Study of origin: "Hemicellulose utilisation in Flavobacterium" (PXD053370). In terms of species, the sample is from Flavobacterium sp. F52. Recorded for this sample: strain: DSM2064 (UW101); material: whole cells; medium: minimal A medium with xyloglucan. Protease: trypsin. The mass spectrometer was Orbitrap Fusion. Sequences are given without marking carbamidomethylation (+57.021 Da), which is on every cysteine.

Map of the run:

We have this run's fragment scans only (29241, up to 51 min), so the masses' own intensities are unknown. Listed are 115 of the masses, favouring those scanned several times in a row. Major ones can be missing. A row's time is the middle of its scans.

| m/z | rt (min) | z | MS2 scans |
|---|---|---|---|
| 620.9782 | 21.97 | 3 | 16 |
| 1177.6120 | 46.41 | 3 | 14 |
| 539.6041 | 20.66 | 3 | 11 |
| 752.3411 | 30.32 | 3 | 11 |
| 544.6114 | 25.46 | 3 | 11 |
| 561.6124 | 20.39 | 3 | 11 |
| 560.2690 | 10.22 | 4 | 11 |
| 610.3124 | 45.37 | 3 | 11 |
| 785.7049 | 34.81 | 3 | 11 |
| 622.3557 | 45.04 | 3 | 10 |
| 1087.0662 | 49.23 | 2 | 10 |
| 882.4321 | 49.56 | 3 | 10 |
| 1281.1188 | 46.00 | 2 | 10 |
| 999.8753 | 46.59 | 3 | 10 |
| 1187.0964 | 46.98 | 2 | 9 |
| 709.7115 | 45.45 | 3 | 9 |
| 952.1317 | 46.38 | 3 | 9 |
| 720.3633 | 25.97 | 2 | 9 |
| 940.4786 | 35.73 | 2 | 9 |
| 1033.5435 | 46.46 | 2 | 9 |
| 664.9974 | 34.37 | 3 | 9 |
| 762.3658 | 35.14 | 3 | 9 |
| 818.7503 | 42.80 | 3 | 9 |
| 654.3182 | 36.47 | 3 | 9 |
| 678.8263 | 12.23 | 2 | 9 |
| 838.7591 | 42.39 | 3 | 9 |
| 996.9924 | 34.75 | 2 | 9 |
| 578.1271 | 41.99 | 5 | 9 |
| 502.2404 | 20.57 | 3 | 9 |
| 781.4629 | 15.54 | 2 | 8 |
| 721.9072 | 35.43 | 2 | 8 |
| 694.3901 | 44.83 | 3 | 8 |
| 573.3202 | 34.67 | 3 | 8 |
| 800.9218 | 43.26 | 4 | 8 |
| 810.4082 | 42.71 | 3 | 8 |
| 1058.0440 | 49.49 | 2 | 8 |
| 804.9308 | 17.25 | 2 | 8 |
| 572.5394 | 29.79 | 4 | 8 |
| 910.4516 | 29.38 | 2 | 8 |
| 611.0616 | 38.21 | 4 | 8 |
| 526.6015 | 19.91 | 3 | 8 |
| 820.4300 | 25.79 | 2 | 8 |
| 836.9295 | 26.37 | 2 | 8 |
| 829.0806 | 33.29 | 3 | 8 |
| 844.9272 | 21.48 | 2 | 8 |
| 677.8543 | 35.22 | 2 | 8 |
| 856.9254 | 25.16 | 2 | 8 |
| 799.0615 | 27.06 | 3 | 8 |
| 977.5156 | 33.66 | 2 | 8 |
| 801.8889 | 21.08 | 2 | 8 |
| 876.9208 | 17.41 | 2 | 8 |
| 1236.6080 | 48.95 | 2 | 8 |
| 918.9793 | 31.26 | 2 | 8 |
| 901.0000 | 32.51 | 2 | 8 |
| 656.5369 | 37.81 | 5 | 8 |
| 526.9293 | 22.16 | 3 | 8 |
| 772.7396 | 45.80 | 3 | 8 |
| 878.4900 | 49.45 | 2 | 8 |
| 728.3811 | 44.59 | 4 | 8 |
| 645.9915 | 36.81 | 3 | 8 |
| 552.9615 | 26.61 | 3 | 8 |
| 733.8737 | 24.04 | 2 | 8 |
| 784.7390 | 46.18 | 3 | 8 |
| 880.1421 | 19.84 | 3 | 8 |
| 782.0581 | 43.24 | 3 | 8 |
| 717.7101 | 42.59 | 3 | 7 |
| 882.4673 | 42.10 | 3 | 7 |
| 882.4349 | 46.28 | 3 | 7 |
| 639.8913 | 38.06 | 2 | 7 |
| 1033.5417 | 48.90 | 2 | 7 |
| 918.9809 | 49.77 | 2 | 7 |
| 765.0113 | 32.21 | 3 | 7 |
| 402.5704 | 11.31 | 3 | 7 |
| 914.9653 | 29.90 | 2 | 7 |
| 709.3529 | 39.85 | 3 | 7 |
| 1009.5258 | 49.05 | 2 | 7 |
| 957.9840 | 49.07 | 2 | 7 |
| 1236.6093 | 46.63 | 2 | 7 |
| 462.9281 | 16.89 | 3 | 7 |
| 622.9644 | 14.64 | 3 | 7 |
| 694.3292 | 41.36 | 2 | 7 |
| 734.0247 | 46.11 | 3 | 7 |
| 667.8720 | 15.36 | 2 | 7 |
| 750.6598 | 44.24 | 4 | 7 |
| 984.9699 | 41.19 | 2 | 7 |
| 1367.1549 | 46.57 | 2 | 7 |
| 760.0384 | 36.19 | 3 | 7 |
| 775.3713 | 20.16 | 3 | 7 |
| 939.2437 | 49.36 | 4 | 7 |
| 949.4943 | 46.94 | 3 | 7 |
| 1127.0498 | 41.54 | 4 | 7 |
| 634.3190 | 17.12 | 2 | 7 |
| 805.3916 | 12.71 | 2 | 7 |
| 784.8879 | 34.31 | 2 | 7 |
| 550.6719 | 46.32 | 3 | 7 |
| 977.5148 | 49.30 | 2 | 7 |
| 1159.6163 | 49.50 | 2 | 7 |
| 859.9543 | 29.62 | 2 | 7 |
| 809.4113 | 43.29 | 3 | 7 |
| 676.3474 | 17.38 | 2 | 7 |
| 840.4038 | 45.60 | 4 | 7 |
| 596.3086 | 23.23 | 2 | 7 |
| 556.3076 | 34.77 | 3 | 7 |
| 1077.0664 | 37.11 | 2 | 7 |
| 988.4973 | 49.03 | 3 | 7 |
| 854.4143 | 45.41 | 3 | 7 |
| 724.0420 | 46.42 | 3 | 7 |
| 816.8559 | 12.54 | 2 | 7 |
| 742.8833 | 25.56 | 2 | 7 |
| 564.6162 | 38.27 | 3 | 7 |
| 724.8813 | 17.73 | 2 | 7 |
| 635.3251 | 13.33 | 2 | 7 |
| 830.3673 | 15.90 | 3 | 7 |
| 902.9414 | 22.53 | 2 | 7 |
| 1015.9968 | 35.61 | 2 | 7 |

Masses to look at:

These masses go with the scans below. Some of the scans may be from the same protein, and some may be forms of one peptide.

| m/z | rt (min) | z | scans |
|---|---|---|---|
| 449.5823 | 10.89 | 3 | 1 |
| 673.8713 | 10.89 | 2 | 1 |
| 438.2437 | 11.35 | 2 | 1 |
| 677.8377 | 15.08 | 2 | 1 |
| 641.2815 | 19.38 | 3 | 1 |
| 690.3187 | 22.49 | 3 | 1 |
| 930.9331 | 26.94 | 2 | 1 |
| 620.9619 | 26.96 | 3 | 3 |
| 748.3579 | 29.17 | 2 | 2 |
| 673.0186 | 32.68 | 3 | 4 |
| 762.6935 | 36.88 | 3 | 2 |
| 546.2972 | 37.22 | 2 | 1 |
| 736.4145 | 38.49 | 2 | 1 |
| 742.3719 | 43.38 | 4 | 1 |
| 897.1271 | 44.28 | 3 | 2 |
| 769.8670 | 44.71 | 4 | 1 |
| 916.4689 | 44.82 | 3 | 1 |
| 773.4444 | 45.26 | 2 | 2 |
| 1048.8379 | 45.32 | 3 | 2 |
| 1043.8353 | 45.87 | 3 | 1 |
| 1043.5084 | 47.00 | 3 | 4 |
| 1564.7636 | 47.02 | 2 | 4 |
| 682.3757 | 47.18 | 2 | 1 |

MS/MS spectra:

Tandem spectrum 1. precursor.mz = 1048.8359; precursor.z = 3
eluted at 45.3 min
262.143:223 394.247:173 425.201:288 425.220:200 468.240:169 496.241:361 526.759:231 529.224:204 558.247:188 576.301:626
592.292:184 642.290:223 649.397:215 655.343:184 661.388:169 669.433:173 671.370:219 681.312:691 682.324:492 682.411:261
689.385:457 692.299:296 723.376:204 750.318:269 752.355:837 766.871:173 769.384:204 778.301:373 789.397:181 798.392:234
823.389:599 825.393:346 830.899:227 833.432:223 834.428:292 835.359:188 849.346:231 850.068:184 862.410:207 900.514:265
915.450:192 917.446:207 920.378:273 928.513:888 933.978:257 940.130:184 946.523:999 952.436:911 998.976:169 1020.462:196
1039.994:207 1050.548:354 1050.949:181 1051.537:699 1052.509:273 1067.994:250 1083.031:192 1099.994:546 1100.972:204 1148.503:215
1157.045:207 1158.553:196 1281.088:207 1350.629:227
Possible identities:
1. YTPTLLGSIPFM(+15.99)GEAEAAEVVEAANAAYDK: 90%
Interpreted peaks: 262.143 -> y2 +DK, 425.201 -> y3 +Y, 496.241 -> y4 +A, 681.312 -> y6 +NA, 752.355 -> y7 +A, 823.389 -> y8 +A, 952.436 -> y9 +E, 1350.629 -> y13, 1099.994 -> y21 2+, 576.301 -> b5, 689.385 -> b6 +L, 833.432 -> b8 +GS, 946.523 -> b9 +I, 766.871 -> y15-H2O 2+, 1067.994 -> y21-CH4SO 2+, 671.370 -> b6-H2O, 928.513 -> b9-H2O, 661.388 -> a6

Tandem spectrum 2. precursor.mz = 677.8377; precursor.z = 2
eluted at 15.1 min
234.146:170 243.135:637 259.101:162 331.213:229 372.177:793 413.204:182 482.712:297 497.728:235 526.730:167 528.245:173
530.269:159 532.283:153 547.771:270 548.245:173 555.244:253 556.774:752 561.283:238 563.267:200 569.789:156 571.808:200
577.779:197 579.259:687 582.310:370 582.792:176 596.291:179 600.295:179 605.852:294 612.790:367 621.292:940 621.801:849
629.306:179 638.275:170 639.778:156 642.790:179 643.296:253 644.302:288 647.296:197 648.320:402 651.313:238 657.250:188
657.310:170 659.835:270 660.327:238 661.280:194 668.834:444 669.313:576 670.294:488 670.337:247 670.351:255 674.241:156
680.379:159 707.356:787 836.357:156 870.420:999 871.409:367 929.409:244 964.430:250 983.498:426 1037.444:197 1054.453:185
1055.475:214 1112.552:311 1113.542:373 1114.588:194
Possible identities:
1. IEELYKSEESK: 99%
Interpreted peaks: 234.146 -> y2 +SK, 579.259 -> y5 +SEE, 707.356 -> y6 +K, 870.420 -> y7 +Y, 983.498 -> y8 +L, 1112.552 -> y9 +E, 556.774 -> y9 2+, 621.292 -> y10 2+ +E, 243.135 -> b2 +IE, 372.177 -> b3 +E, 648.320 -> b5 +LY, 547.771 -> y9-H2O 2+, 612.790 -> y10-NH3 2+, 668.834 -> precursor-H2O 2+

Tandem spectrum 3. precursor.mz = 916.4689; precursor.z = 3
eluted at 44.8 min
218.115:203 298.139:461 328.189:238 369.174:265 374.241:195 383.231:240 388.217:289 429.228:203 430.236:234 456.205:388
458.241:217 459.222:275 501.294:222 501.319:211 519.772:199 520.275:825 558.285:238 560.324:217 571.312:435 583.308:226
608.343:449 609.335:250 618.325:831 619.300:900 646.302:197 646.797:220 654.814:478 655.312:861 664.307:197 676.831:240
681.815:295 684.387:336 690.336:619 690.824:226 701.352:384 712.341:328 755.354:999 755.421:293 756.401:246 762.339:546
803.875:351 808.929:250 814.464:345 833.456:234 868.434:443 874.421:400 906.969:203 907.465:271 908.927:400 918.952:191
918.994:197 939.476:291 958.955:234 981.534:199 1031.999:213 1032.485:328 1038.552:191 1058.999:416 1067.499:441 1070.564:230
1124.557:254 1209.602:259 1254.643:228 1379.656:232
Possible identities:
1. YLNNIKDNFDAAPEAASVEALIGLAQ: 90%
Interpreted peaks: 218.115 -> y2 +AQ, 388.217 -> y4 +GL, 501.294 -> y5 +I, 814.464 -> y8 +EAL, 618.325 -> b5, 619.300 -> b10 2+, 654.814 -> b11 2+ +A, 1379.656 -> b12 +A, 690.336 -> b12 2+, 874.421 -> b16 2+, 1031.999 -> b19 2+ +SVE, 1067.499 -> b20 2+ +A, 1254.643 -> y13-NH3, 646.302 -> b11-NH3 2+, 681.815 -> b12-NH3 2+, 908.927 -> b17-H2O 2+, 958.955 -> b18-NH3 2+, 1058.999 -> b20-NH3 2+, 298.139 -> int(APE), 369.174 -> int(AAPE), 456.205 -> int(PEAAS)

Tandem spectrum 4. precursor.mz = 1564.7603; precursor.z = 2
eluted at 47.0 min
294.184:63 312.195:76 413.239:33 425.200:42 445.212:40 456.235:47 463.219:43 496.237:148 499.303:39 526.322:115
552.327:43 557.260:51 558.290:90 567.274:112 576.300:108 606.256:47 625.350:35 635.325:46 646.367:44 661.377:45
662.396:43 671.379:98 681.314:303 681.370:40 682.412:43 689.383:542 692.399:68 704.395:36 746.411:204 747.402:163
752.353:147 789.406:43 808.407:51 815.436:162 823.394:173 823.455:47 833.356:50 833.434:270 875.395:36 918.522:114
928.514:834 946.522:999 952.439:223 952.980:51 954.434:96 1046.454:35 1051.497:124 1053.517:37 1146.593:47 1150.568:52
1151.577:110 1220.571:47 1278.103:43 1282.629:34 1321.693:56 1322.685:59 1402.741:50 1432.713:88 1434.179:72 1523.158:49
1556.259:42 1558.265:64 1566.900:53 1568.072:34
Compared with scan 1, the neutral mass is about 15.98 Da lighter. Recurring here: scan 1's b8, b9, y3, y4, y6, y7, y8 and y9.
Possible identities:
1. YTPTLLGSIPFMGEAEAAEVVEAANAAYDK: 99%
Interpreted peaks: 425.200 -> y3 +YDK, 496.237 -> y4 +A, 567.274 -> y5 +A, 681.314 -> y6 +N, 752.353 -> y7 +A, 823.394 -> y8 +A, 952.439 -> y9 +E, 1051.497 -> y10 +V, 1150.568 -> y11 +V, 1220.571 -> y24 2+, 1432.713 -> y28 2+, 463.219 -> b4, 576.300 -> b5 +L, 689.383 -> b6 +L, 746.411 -> b7 +G, 833.434 -> b8 +S, 946.522 -> b9 +I, 1321.693 -> b12 +PFM, 445.212 -> b4-H2O, 558.290 -> b5-H2O, 671.379 -> b6-H2O, 815.436 -> b8-H2O, 928.514 -> b9-H2O, 918.522 -> a9, 1556.259 -> precursor-NH3 2+, 413.239 -> int(TPTL), 1322.685 -> b12 isotope

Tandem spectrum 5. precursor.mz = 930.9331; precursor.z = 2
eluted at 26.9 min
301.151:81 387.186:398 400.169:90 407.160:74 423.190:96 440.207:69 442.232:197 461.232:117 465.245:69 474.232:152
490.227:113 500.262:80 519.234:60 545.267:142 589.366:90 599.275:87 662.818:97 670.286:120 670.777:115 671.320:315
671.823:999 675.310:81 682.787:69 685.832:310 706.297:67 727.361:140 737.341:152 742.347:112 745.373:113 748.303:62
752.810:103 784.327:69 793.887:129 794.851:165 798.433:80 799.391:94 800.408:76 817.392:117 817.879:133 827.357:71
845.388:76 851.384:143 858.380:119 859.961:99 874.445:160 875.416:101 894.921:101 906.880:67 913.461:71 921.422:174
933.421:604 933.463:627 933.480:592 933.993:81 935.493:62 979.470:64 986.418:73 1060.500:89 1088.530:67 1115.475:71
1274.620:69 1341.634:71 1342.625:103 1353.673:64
Possible identities:
1. LDDFPHTGAQSYGDLPK: 60%
From: Carboxypeptidase Q (NU08_3908, A0A444VUU4, Flavobacterium anhuiense), if the peptide is right
Interpreted peaks: 685.832 -> y13 2+, 752.810 -> b14 2+
Probable second peptide in the scan: ASIDMPGQGEGASLASPDR/2 at m/z 929.93, with 387.186 -> b4, 474.232 -> y4, 545.267 -> y5, 986.418 -> b10, 1341.634 -> y14

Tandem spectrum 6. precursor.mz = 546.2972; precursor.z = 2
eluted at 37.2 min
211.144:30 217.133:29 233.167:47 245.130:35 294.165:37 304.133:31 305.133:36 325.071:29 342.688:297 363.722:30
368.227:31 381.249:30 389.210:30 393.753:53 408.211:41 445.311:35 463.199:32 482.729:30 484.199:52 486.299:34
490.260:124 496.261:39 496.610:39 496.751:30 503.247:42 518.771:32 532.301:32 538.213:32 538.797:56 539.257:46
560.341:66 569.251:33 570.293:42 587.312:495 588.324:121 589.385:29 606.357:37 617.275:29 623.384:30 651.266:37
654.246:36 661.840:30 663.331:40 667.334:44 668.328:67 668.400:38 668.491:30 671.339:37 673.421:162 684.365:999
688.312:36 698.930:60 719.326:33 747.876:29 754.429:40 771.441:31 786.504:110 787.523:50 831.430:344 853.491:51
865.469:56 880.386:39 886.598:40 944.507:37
Possible identities:
1. FLFPPTVDR: 99%
Interpreted peaks: 389.210 -> y3 +VDR, 490.260 -> y4 +T, 587.312 -> y5 +P, 294.165 -> y5 2+, 684.365 -> y6 +P, 342.688 -> y6 2+, 831.430 -> y7 +F, 944.507 -> y8 +L, 570.293 -> y5-NH3, 667.334 -> y6-NH3, 233.167 -> a2, 217.133 -> int(FP-CO), 245.130 -> int(FP)

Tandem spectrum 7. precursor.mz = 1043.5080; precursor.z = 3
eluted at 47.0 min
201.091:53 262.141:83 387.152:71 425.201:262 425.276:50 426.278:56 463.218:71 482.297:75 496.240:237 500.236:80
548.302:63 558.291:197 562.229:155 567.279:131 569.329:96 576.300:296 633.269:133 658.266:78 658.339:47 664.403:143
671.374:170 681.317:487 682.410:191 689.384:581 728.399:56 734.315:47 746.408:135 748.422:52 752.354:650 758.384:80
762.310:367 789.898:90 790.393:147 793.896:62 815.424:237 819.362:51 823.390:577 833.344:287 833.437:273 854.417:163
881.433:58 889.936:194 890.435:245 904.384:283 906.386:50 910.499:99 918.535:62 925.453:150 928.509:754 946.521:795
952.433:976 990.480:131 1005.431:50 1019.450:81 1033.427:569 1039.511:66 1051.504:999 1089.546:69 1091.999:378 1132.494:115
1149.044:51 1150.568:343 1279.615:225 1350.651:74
The same neutral mass as scan 4, at another charge and at about the same time. The peaks in common include scan 4's y4, y5, y6, y7, y8, y9, y10 and y11.
Possible identities:
1. YTPTLLGSIPFMGEAEAAEVVEAANAAYDK: 99%
Interpreted peaks: 262.141 -> y2 +DK, 425.201 -> y3 +Y, 496.240 -> y4 +A, 567.279 -> y5 +A, 681.317 -> y6 +N, 752.354 -> y7 +A, 823.390 -> y8 +A, 952.433 -> y9 +E, 1051.504 -> y10 +V, 1150.568 -> y11 +V, 1279.615 -> y12 +E, 1350.651 -> y13 +A, 1091.999 -> y21 2+, 463.218 -> b4, 576.300 -> b5 +L, 689.384 -> b6 +L, 746.408 -> b7 +G, 833.437 -> b8 +S, 946.521 -> b9 +I, 558.291 -> b5-H2O, 671.374 -> b6-H2O, 728.399 -> b7-H2O, 815.424 -> b8-H2O, 928.509 -> b9-H2O, 548.302 -> a5, 387.152 -> int(GEAE), 425.276 -> int(PTLL), 482.297 -> int(PTLLG), 562.229 -> int(PFMGE), 569.329 -> int(PTLLGS), 633.269 -> int(PFMGEA)

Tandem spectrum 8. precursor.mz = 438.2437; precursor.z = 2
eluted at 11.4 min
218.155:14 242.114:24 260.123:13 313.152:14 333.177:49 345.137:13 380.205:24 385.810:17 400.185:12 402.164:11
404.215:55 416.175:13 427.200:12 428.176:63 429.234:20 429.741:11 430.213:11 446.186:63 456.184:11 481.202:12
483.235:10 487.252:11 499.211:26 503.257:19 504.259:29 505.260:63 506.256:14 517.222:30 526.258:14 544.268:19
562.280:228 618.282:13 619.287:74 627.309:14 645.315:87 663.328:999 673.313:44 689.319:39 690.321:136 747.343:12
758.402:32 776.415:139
Possible identities:
1. VITGTADAK: 99%
From: Peptidase M48, Ste24p (NU08_2369, A0A444VYY6, Flavobacterium anhuiense)
Interpreted peaks: 333.177 -> y3 +DAK, 404.215 -> y4 +A, 505.260 -> y5 +T, 562.280 -> y6 +G, 663.328 -> y7 +T, 776.415 -> y8 +I, 487.252 -> y5-H2O, 544.268 -> y6-H2O, 645.315 -> y7-H2O, 758.402 -> y8-H2O, 429.234 -> precursor-H2O 2+, 242.114 -> int(TGT-H2O), 260.123 -> int(TGT), 345.137 -> int(GTAD)

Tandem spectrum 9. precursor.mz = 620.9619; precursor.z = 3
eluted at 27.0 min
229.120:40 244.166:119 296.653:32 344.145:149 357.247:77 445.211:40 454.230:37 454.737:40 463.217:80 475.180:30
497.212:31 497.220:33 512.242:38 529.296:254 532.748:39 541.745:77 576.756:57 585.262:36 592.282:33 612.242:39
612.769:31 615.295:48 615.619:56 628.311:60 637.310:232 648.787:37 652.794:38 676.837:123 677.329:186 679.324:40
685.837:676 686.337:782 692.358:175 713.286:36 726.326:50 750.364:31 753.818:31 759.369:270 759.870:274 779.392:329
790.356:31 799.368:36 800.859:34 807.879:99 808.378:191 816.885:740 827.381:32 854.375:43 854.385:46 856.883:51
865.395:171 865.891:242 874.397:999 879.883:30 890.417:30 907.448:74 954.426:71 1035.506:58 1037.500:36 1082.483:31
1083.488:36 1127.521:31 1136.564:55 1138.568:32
Possible identities:
1. LDDFPHTGAQSYGDLPK: 99%
From: Carboxypeptidase Q (NU08_3908, A0A444VUU4, Flavobacterium anhuiense)
Interpreted peaks: 244.166 -> y2 +PK, 357.247 -> y3 +L, 529.296 -> y5 +GD, 692.358 -> y6 +Y, 779.392 -> y7 +S, 907.448 -> y8 +Q, 454.230 -> y8 2+, 1035.506 -> y10 +GA, 1136.564 -> y11 +T, 637.310 -> y12 2+ +H, 685.837 -> y13 2+ +P, 759.369 -> y14 2+ +F, 816.885 -> y15 2+ +D, 874.397 -> y16 2+ +D, 229.120 -> b2 +LD, 344.145 -> b3 +D, 954.426 -> b9, 1082.483 -> b10 +Q, 541.745 -> b10 2+, 585.262 -> b11 2+ +S, 890.417 -> y8-NH3, 628.311 -> y12-H2O 2+, 676.837 -> y13-H2O 2+, 677.329 -> y13-NH3 2+, 750.364 -> y14-H2O 2+, 807.879 -> y15-H2O 2+, 865.891 -> y16-NH3 2+, 532.748 -> b10-H2O 2+, 576.756 -> b11-NH3 2+, 475.180 -> int(DDFP), 497.212 -> int(DFPH), 592.282 -> int(PHTGAQ), 686.337 -> y13 2+ isotope, 759.870 -> y14 2+ isotope, 808.378 -> y15-H2O 2+ isotope, 1083.488 -> b10 isotope

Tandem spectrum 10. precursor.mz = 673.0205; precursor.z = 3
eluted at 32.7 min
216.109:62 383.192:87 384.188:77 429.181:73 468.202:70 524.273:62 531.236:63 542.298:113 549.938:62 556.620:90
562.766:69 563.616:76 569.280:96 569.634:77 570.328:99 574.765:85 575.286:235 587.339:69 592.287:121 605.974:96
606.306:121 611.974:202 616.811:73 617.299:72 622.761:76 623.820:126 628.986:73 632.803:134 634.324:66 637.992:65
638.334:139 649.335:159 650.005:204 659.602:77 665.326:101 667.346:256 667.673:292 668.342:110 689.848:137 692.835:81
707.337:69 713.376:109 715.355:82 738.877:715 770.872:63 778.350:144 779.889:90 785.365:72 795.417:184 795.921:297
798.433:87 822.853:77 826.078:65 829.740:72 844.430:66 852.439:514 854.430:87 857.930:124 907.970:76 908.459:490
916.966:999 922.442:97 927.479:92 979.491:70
Possible identities:
1. ALENLVLDKDKADQWMK: 99%
Interpreted peaks: 592.287 -> y4, 778.350 -> y6 +AD, 575.286 -> y9 2+ +KDK, 632.803 -> y10 2+ +D, 738.877 -> y12 2+ +VL, 795.417 -> y13 2+ +L, 852.439 -> y14 2+ +N, 916.966 -> y15 2+ +E, 649.335 -> y16 3+ +L, 713.376 -> b13 2+, 524.273 -> b5-NH3, 667.346 -> precursor-NH3 3+, 795.921 -> y13 2+ isotope

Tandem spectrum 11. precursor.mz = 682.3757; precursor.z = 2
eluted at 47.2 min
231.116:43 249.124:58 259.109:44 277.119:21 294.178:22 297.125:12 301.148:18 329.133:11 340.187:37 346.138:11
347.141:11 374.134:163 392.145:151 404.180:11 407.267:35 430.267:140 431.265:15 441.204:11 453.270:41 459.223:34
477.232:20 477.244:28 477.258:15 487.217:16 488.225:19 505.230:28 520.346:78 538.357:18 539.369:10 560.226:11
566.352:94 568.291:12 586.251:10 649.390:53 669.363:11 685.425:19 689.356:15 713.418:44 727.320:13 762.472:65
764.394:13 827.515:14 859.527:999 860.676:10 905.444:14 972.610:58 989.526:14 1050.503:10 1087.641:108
Possible identities:
1. EFDLPLELLFK: 99%
Interpreted peaks: 294.178 -> y2 +FK, 407.267 -> y3 +L, 520.346 -> y4 +L, 649.390 -> y5 +E, 762.472 -> y6 +L, 859.527 -> y7 +P, 430.267 -> y7 2+, 972.610 -> y8 +L, 1087.641 -> y9 +D, 277.119 -> b2 +EF, 392.145 -> b3 +D, 505.230 -> b4 +L, 259.109 -> b2-H2O, 374.134 -> b3-H2O, 487.217 -> b4-H2O, 249.124 -> a2, 477.232 -> a4, 340.187 -> int(PLE), 453.270 -> int(LPLE), 566.352 -> int(PLELL), 713.418 -> int(PLELLF)

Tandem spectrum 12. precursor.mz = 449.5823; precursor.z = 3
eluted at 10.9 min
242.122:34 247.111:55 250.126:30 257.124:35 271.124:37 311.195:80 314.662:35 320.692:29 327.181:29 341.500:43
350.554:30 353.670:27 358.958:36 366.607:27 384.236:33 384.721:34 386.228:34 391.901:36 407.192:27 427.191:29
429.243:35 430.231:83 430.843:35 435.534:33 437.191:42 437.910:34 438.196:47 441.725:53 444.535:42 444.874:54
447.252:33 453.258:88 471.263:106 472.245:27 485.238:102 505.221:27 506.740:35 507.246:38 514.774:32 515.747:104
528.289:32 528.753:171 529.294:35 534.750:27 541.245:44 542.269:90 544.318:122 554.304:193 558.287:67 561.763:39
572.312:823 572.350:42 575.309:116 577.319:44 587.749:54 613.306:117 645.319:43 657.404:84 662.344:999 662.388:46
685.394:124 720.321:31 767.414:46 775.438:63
Possible identities:
1. IRGGSTISQQTAK: 99%
From: Biosynthetic peptidoglycan transglycosylase (mtgA, A0ABY0M2Q3, Flavobacterium anhuiense)
Interpreted peaks: 447.252 -> y4, 575.309 -> y5 +Q, 662.344 -> y6 +S, 384.236 -> b4, 471.263 -> b5 +S, 572.312 -> b6 +T, 685.394 -> b7 +I, 514.774 -> b10 2+ +SQQ, 429.243 -> y4-H2O, 430.231 -> y4-NH3, 558.287 -> y5-NH3, 645.319 -> y6-NH3, 453.258 -> b5-H2O, 554.304 -> b6-H2O, 544.318 -> a6, 657.404 -> a7, 257.124 -> int(QQ)

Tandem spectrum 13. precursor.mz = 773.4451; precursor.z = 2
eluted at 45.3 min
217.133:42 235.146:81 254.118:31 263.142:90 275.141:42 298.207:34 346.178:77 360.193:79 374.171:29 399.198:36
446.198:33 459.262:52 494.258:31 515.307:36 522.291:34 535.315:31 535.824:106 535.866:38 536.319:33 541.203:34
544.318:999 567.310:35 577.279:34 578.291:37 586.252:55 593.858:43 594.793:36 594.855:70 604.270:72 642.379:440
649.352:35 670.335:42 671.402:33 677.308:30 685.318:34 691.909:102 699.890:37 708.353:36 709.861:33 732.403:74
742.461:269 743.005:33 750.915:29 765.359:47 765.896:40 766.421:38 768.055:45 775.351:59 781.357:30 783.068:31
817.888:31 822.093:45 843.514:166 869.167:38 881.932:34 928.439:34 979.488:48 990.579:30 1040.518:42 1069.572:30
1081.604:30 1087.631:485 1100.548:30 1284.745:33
Possible identities:
1. YVPVPFTPLMIIR: 50%
2. YVPVPFTPLMLIR: 50%
The I/L forms fit the peaks equally well.
From: Biosynthetic peptidoglycan transglycosylase (mtgA, A0ABY0M2Q3, Flavobacterium anhuiense)
Interpreted peaks, assuming the first: 742.461 -> y6, 843.514 -> y7 +T, 990.579 -> y8 +F, 1087.631 -> y9 +P, 544.318 -> y9 2+, 593.858 -> y10 2+ +V, 642.379 -> y11 2+ +P, 691.909 -> y12 2+ +V, 263.142 -> b2 +YV, 360.193 -> b3 +P, 459.262 -> b4 +V, 515.307 -> y4-NH3, 535.315 -> y9-H2O 2+, 235.146 -> a2, 346.178 -> int(PFT)

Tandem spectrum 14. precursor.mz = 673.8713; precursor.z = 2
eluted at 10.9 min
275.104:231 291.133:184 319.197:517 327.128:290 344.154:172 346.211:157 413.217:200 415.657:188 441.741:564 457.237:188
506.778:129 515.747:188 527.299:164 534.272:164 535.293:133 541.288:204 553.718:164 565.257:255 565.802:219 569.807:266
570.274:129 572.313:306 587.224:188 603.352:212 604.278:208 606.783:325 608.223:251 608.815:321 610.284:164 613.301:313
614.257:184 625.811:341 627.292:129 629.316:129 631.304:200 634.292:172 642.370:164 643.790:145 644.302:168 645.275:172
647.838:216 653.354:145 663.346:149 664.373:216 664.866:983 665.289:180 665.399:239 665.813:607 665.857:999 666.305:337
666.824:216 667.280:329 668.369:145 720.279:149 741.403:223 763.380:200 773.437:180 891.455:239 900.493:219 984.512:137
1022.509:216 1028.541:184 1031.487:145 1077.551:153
Possible identities:
1. IRGGSTISQQTAK: 90%
From: Biosynthetic peptidoglycan transglycosylase (mtgA, A0ABY0M2Q3, Flavobacterium anhuiense)
Interpreted peaks: 319.197 -> y3 +TAK, 1077.551 -> y11, 572.313 -> b6, 900.493 -> b9 +ISQ, 1028.541 -> b10 +Q, 608.815 -> y12-NH3 2+, 668.369 -> b7-NH3, 441.741 -> b9-H2O 2+, 664.866 -> precursor-H2O 2+, 344.154 -> int(SQQ), 457.237 -> int(ISQQ)

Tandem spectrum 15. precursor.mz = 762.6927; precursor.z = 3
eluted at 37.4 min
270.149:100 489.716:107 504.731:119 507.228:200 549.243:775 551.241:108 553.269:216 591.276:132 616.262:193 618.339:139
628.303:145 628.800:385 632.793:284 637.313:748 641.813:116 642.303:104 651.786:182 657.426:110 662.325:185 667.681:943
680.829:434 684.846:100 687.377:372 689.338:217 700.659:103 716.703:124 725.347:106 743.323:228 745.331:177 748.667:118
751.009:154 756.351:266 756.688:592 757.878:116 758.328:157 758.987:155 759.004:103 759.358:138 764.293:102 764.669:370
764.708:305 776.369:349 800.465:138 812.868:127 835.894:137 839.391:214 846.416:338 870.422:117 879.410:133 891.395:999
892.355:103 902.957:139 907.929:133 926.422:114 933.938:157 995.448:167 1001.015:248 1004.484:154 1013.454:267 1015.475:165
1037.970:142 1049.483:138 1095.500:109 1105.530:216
Possible identities: no confident match

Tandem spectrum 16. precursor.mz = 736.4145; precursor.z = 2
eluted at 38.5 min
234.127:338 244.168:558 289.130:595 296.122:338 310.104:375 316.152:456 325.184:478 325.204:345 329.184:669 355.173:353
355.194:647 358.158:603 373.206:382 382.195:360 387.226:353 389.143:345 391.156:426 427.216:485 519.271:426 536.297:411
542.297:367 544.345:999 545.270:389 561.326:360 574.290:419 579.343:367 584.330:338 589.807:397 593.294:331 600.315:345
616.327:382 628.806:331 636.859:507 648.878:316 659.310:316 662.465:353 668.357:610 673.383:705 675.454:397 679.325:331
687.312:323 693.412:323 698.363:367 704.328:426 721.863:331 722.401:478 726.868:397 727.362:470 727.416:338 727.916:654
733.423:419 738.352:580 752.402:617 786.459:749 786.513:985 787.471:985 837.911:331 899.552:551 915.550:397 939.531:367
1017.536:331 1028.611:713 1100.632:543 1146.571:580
Possible identities:
1. TGLTAEIIEVQGIK: 90%
From: Carboxypeptidase Q (NU08_3908, A0A444VUU4, Flavobacterium anhuiense)
Interpreted peaks: 544.345 -> y5, 673.383 -> y6 +E, 786.459 -> y7 +I, 899.552 -> y8 +I, 1028.611 -> y9 +E, 373.206 -> b4, 648.878 -> y12-NH3 2+, 355.194 -> b4-H2O, 668.357 -> b7-H2O, 244.168 -> a3, 727.416 -> precursor-H2O 2+, 727.916 -> precursor-NH3 2+

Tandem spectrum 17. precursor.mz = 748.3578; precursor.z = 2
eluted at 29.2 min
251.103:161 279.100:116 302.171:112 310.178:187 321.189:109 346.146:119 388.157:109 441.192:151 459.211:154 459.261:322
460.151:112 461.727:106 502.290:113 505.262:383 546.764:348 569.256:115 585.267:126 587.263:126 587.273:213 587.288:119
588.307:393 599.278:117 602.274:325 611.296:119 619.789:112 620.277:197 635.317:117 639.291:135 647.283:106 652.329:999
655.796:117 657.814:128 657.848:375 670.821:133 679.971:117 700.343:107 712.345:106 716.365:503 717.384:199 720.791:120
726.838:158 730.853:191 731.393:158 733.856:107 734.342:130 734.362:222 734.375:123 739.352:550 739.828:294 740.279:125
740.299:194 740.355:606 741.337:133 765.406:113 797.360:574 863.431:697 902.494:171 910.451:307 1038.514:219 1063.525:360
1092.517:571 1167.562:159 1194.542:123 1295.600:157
Possible identities:
1. LSTMAEFQEGNLR: 90%
From: DEAD/DEAH box helicase (NU08_3610, A0A444VUD5, Flavobacterium anhuiense)
Interpreted peaks: 459.261 -> y4, 588.307 -> y5 +E, 716.365 -> y6 +Q, 863.431 -> y7 +F, 1063.525 -> y9 +AE, 1194.542 -> y10 +M, 1295.600 -> y11 +T, 302.171 -> b3 +LST, 639.291 -> y11-H2O 2+, 739.352 -> precursor-H2O 2+

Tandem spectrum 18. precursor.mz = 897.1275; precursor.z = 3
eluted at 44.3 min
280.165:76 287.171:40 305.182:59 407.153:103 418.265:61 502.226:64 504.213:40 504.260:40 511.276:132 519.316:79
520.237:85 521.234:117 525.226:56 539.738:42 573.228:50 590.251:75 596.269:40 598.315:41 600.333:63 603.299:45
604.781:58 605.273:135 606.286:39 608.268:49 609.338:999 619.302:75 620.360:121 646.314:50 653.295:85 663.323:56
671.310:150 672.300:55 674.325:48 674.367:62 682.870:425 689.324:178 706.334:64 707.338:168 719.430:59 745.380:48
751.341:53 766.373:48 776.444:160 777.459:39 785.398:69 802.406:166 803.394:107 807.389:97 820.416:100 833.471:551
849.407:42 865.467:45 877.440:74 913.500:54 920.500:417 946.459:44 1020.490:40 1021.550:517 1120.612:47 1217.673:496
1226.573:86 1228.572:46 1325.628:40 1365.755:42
Possible identities:
1. GTFNTSVLGSFDVFPVTSGGVTTLTGK: 99%
Interpreted peaks: 305.182 -> y3 +TGK, 418.265 -> y4 +L, 519.316 -> y5 +T, 620.360 -> y6 +T, 719.430 -> y7 +V, 776.444 -> y8 +G, 833.471 -> y9 +G, 920.500 -> y10 +S, 1021.550 -> y11 +T, 511.276 -> y11 2+, 1120.612 -> y12 +V, 1217.673 -> y13 +P, 609.338 -> y13 2+, 682.870 -> y14 2+ +F, 521.234 -> b5, 608.268 -> b6 +S, 707.338 -> b7 +V, 820.416 -> b8 +L, 877.440 -> b9 +G, 1226.573 -> b12 +SFD, 1325.628 -> b13 +V, 287.171 -> y3-H2O, 600.333 -> y13-H2O 2+, 674.367 -> y14-NH3 2+, 504.213 -> b5-NH3, 590.251 -> b6-H2O, 689.324 -> b7-H2O, 802.406 -> b8-H2O, 803.394 -> b8-NH3, 946.459 -> b10-H2O, 407.153 -> int(GSFD)

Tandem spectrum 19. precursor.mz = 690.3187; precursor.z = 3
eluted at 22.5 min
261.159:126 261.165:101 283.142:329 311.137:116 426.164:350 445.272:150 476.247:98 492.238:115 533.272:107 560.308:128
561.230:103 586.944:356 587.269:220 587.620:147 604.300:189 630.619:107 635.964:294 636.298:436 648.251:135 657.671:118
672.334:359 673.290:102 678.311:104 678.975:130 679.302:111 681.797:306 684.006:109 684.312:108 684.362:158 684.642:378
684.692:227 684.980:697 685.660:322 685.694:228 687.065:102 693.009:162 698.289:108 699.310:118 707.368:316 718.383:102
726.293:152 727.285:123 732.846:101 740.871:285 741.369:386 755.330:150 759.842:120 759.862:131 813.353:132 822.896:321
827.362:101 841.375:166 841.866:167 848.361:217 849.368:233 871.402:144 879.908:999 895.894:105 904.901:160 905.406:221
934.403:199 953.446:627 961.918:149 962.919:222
Possible identities:
1. YFDYHHAANDKFDAINK: 99%
From: Carboxypeptidase Q (NU08_3908, A0A444VUU4, Flavobacterium anhuiense)
Interpreted peaks: 261.159 -> y2 +NK, 445.272 -> y4 +AI, 560.308 -> y5 +D, 707.368 -> y6 +F, 672.334 -> y12 2+, 740.871 -> y13 2+ +H, 879.908 -> y15 2+ +DY, 586.944 -> y15 3+, 953.446 -> y16 2+ +F, 635.964 -> y16 3+, 311.137 -> b2 +YF, 426.164 -> b3 +D, 726.293 -> b5 +YH, 934.403 -> b7 +HA, 681.797 -> b11 2+, 755.330 -> b12 2+ +F, 848.361 -> b14 2+ +DA, 904.901 -> b15 2+ +I, 961.918 -> b16 2+ +N, 871.402 -> y15-NH3 2+, 673.290 -> b11-NH3 2+, 895.894 -> b15-H2O 2+, 283.142 -> a2, 698.289 -> a5, 684.312 -> precursor-H2O 3+, 684.642 -> precursor-NH3 3+, 636.298 -> y16 3+ isotope, 684.980 -> precursor-NH3 3+ isotope, 741.369 -> y13 2+ isotope, 905.406 -> b15 2+ isotope

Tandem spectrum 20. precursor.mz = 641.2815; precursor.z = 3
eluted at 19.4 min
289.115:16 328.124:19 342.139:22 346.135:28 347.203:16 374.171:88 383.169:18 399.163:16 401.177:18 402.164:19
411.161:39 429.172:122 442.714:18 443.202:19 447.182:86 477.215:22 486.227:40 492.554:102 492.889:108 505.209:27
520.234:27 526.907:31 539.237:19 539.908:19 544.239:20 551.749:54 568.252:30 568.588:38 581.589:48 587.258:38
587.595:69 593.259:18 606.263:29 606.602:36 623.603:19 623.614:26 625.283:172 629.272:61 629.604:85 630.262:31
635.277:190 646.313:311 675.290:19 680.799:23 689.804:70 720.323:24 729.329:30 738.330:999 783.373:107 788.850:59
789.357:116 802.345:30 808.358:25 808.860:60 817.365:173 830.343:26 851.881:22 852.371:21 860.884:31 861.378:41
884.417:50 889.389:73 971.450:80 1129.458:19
Possible identities:
1. SGGSGTPEFMSTHPSDATR: 99%
From: Peptidase M48, Ste24p (NU08_2369, A0A444VYY6, Flavobacterium anhuiense)
Interpreted peaks: 347.203 -> y3 +ATR, 646.313 -> y6 +PSD, 783.373 -> y7 +H, 884.417 -> y8 +T, 442.714 -> y8 2+, 971.450 -> y9 +S, 486.227 -> y9 2+, 551.749 -> y10 2+ +M, 625.283 -> y11 2+ +F, 689.804 -> y12 2+ +E, 738.330 -> y13 2+ +P, 788.850 -> y14 2+ +T, 817.365 -> y15 2+ +G, 860.884 -> y16 2+ +S, 889.389 -> y17 2+ +G, 593.259 -> y17 3+, 289.115 -> b4, 346.135 -> b5 +G, 447.182 -> b6 +T, 544.239 -> b7 +P, 680.799 -> y12-H2O 2+, 729.329 -> y13-H2O 2+, 808.358 -> y15-H2O 2+, 851.881 -> y16-H2O 2+, 852.371 -> y16-NH3 2+, 328.124 -> b5-H2O, 429.172 -> b6-H2O, 635.277 -> precursor-H2O 3+, 374.171 -> int(PEF), 505.209 -> int(PEFM), 861.378 -> y16 2+ isotope

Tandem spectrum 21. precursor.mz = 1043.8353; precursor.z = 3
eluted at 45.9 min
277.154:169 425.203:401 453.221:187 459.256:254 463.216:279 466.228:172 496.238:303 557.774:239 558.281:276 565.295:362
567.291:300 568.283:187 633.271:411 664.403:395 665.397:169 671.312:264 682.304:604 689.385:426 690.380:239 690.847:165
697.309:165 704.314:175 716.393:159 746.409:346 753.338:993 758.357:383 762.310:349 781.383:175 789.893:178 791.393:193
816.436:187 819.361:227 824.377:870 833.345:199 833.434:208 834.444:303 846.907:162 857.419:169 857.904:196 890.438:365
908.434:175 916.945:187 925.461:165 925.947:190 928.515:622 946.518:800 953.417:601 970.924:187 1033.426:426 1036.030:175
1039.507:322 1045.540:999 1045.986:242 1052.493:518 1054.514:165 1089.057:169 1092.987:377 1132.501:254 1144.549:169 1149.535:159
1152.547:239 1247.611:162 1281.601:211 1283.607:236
Relative to scan 4, the neutral mass is about 0.98 Da heavier. Recurring here: scan 4's b4, b6, b7, b8, b9, y3 and y4. Shifted by that mass: scan 4's y6 to 682.304, y7 to 753.338, y8 to 824.377, y9 to 953.417, y10 to 1052.493.
Possible identities:
1. YTPTLLGSIPFMGEAEAAEVVEAAN(+0.98)AAYDK: 85%
Interpreted peaks: 425.203 -> y3 +YDK, 496.238 -> y4 +A, 682.304 -> y6 +N(+0.98)A, 753.338 -> y7 +A, 824.377 -> y8 +A, 953.417 -> y9 +E, 1052.493 -> y10 +V, 463.216 -> b4, 689.385 -> b6 +LL, 746.409 -> b7 +G, 833.434 -> b8 +S, 946.518 -> b9 +I, 558.281 -> b5-H2O, 928.515 -> b9-H2O, 633.271 -> int(PFMGEA)

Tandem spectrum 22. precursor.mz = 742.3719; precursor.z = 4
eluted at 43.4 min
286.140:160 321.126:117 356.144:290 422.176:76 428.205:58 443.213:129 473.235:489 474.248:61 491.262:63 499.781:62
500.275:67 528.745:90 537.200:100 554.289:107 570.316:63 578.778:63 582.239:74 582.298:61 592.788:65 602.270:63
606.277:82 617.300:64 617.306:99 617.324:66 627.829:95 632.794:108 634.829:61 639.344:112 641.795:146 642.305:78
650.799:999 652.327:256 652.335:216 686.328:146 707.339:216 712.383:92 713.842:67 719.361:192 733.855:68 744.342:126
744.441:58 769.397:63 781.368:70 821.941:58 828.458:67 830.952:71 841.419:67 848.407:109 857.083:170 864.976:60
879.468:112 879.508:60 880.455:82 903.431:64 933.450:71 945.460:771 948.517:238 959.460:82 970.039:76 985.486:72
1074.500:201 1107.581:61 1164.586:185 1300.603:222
Possible identities:
1. GLDISNITHVINFELPEEPELYMHR: 90%
From: DEAD/DEAH box helicase (NU08_3610, A0A444VUD5, Flavobacterium anhuiense)
Interpreted peaks: 443.213 -> y3 +MHR, 606.277 -> y4 +Y, 719.361 -> y5 +L, 848.407 -> y6 +E, 945.460 -> y7 +P, 473.235 -> y7 2+, 1074.500 -> y8 +E, 602.270 -> y9 2+ +E, 1300.603 -> y10 +P, 650.799 -> y10 2+, 707.339 -> y11 2+ +L, 286.140 -> b3 +GLD, 639.344 -> b12 2+, 528.745 -> y8-H2O 2+, 641.795 -> y10-H2O 2+, 582.298 -> b6-H2O, 356.144 -> int(PEE), 582.239 -> int(PEEPE)

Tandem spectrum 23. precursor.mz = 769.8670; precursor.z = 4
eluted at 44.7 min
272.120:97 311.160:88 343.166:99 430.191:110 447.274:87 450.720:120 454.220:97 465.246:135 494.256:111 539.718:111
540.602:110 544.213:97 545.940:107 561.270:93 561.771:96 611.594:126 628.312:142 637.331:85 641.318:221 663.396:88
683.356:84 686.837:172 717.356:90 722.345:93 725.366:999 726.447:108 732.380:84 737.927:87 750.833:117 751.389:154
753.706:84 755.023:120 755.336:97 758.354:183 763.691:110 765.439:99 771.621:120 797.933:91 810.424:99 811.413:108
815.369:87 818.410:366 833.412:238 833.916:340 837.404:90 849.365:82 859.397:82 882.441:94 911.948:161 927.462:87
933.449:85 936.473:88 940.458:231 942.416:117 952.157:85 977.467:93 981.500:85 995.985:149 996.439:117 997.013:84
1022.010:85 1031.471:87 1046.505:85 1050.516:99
Possible identities:
1. DLHVLMTDSQDWWPADFGHYGGLFIR: 60%
Interpreted peaks: 641.318 -> y11 2+, 725.366 -> y13 2+ +PA, 818.410 -> y14 2+ +W, 545.940 -> y14 3+, 465.246 -> b4, 810.424 -> b7 +LMT, 454.220 -> b8-H2O 2+, 561.771 -> b10-H2O 2+

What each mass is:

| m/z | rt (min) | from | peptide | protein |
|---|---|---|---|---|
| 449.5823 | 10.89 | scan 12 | IRGGSTISQQTAK | mtgA |
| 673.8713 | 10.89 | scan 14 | IRGGSTISQQTAK | mtgA |
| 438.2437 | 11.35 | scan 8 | VITGTADAK | Peptidase M48, Ste24p (A0A444VYY6) |
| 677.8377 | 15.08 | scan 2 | IEELYKSEESK | - |
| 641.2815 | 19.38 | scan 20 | SGGSGTPEFMSTHPSDATR | Peptidase M48, Ste24p (A0A444VYY6) |
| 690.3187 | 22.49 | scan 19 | YFDYHHAANDKFDAINK | Carboxypeptidase Q (A0A444VUU4) |
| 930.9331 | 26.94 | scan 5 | LDDFPHTGAQSYGDLPK (uncertain) | Carboxypeptidase Q (A0A444VUU4), if the peptide is right |
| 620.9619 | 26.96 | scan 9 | LDDFPHTGAQSYGDLPK | Carboxypeptidase Q (A0A444VUU4) |
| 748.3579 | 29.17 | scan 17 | LSTMAEFQEGNLR | DEAD/DEAH box helicase (A0A444VUD5) |
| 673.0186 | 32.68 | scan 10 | ALENLVLDKDKADQWMK | - |
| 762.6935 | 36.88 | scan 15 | unassigned | - |
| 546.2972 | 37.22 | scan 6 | FLFPPTVDR | - |
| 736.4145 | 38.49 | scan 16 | TGLTAEIIEVQGIK | Carboxypeptidase Q (A0A444VUU4) |
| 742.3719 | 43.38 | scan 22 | GLDISNITHVINFELPEEPELYMHR | DEAD/DEAH box helicase (A0A444VUD5) |
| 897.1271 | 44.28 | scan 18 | GTFNTSVLGSFDVFPVTSGGVTTLTGK | - |
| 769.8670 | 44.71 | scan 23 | DLHVLMTDSQDWWPADFGHYGGLFIR (uncertain) | - |
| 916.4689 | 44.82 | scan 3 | YLNNIKDNFDAAPEAASVEALIGLAQ | - |
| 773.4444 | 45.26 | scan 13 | YVPVPFTPLMIIR (I or L uncertain) | mtgA |
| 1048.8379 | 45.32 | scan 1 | YTPTLLGSIPFM(+15.99)GEAEAAEVVEAANAAYDK | - |
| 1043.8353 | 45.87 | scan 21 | YTPTLLGSIPFMGEAEAAEVVEAAN(+0.98)AAYDK | - |
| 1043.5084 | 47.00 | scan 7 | YTPTLLGSIPFMGEAEAAEVVEAANAAYDK | - |
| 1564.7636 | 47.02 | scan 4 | YTPTLLGSIPFMGEAEAAEVVEAANAAYDK | - |
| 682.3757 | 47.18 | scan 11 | EFDLPLELLFK | - |

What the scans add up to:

- Scans 8 and 20: 2 peptides of Peptidase M48, Ste24p (NU08_2369, A0A444VYY6, Flavobacterium anhuiense). These scans cover residues 53-61 and 229-247 of its 269 residues.
- Scans 9, 16 and 19: 3 peptides of Carboxypeptidase Q (NU08_3908, A0A444VUU4, Flavobacterium anhuiense). These scans cover residues 123-136, 199-215 and 419-435 of its 463 residues. Scan 5 may belong here too.
- Scans 12, 13 and 14: 2 peptides of Biosynthetic peptidoglycan transglycosylase (mtgA, A0ABY0M2Q3, Flavobacterium anhuiense). These scans cover residues 58-70 and 133-145 of its 263 residues.
- Scans 17 and 22: 2 peptides of DEAD/DEAH box helicase (NU08_3610, A0A444VUD5, Flavobacterium anhuiense). These scans cover residues 284-296 and 307-331 of its 449 residues.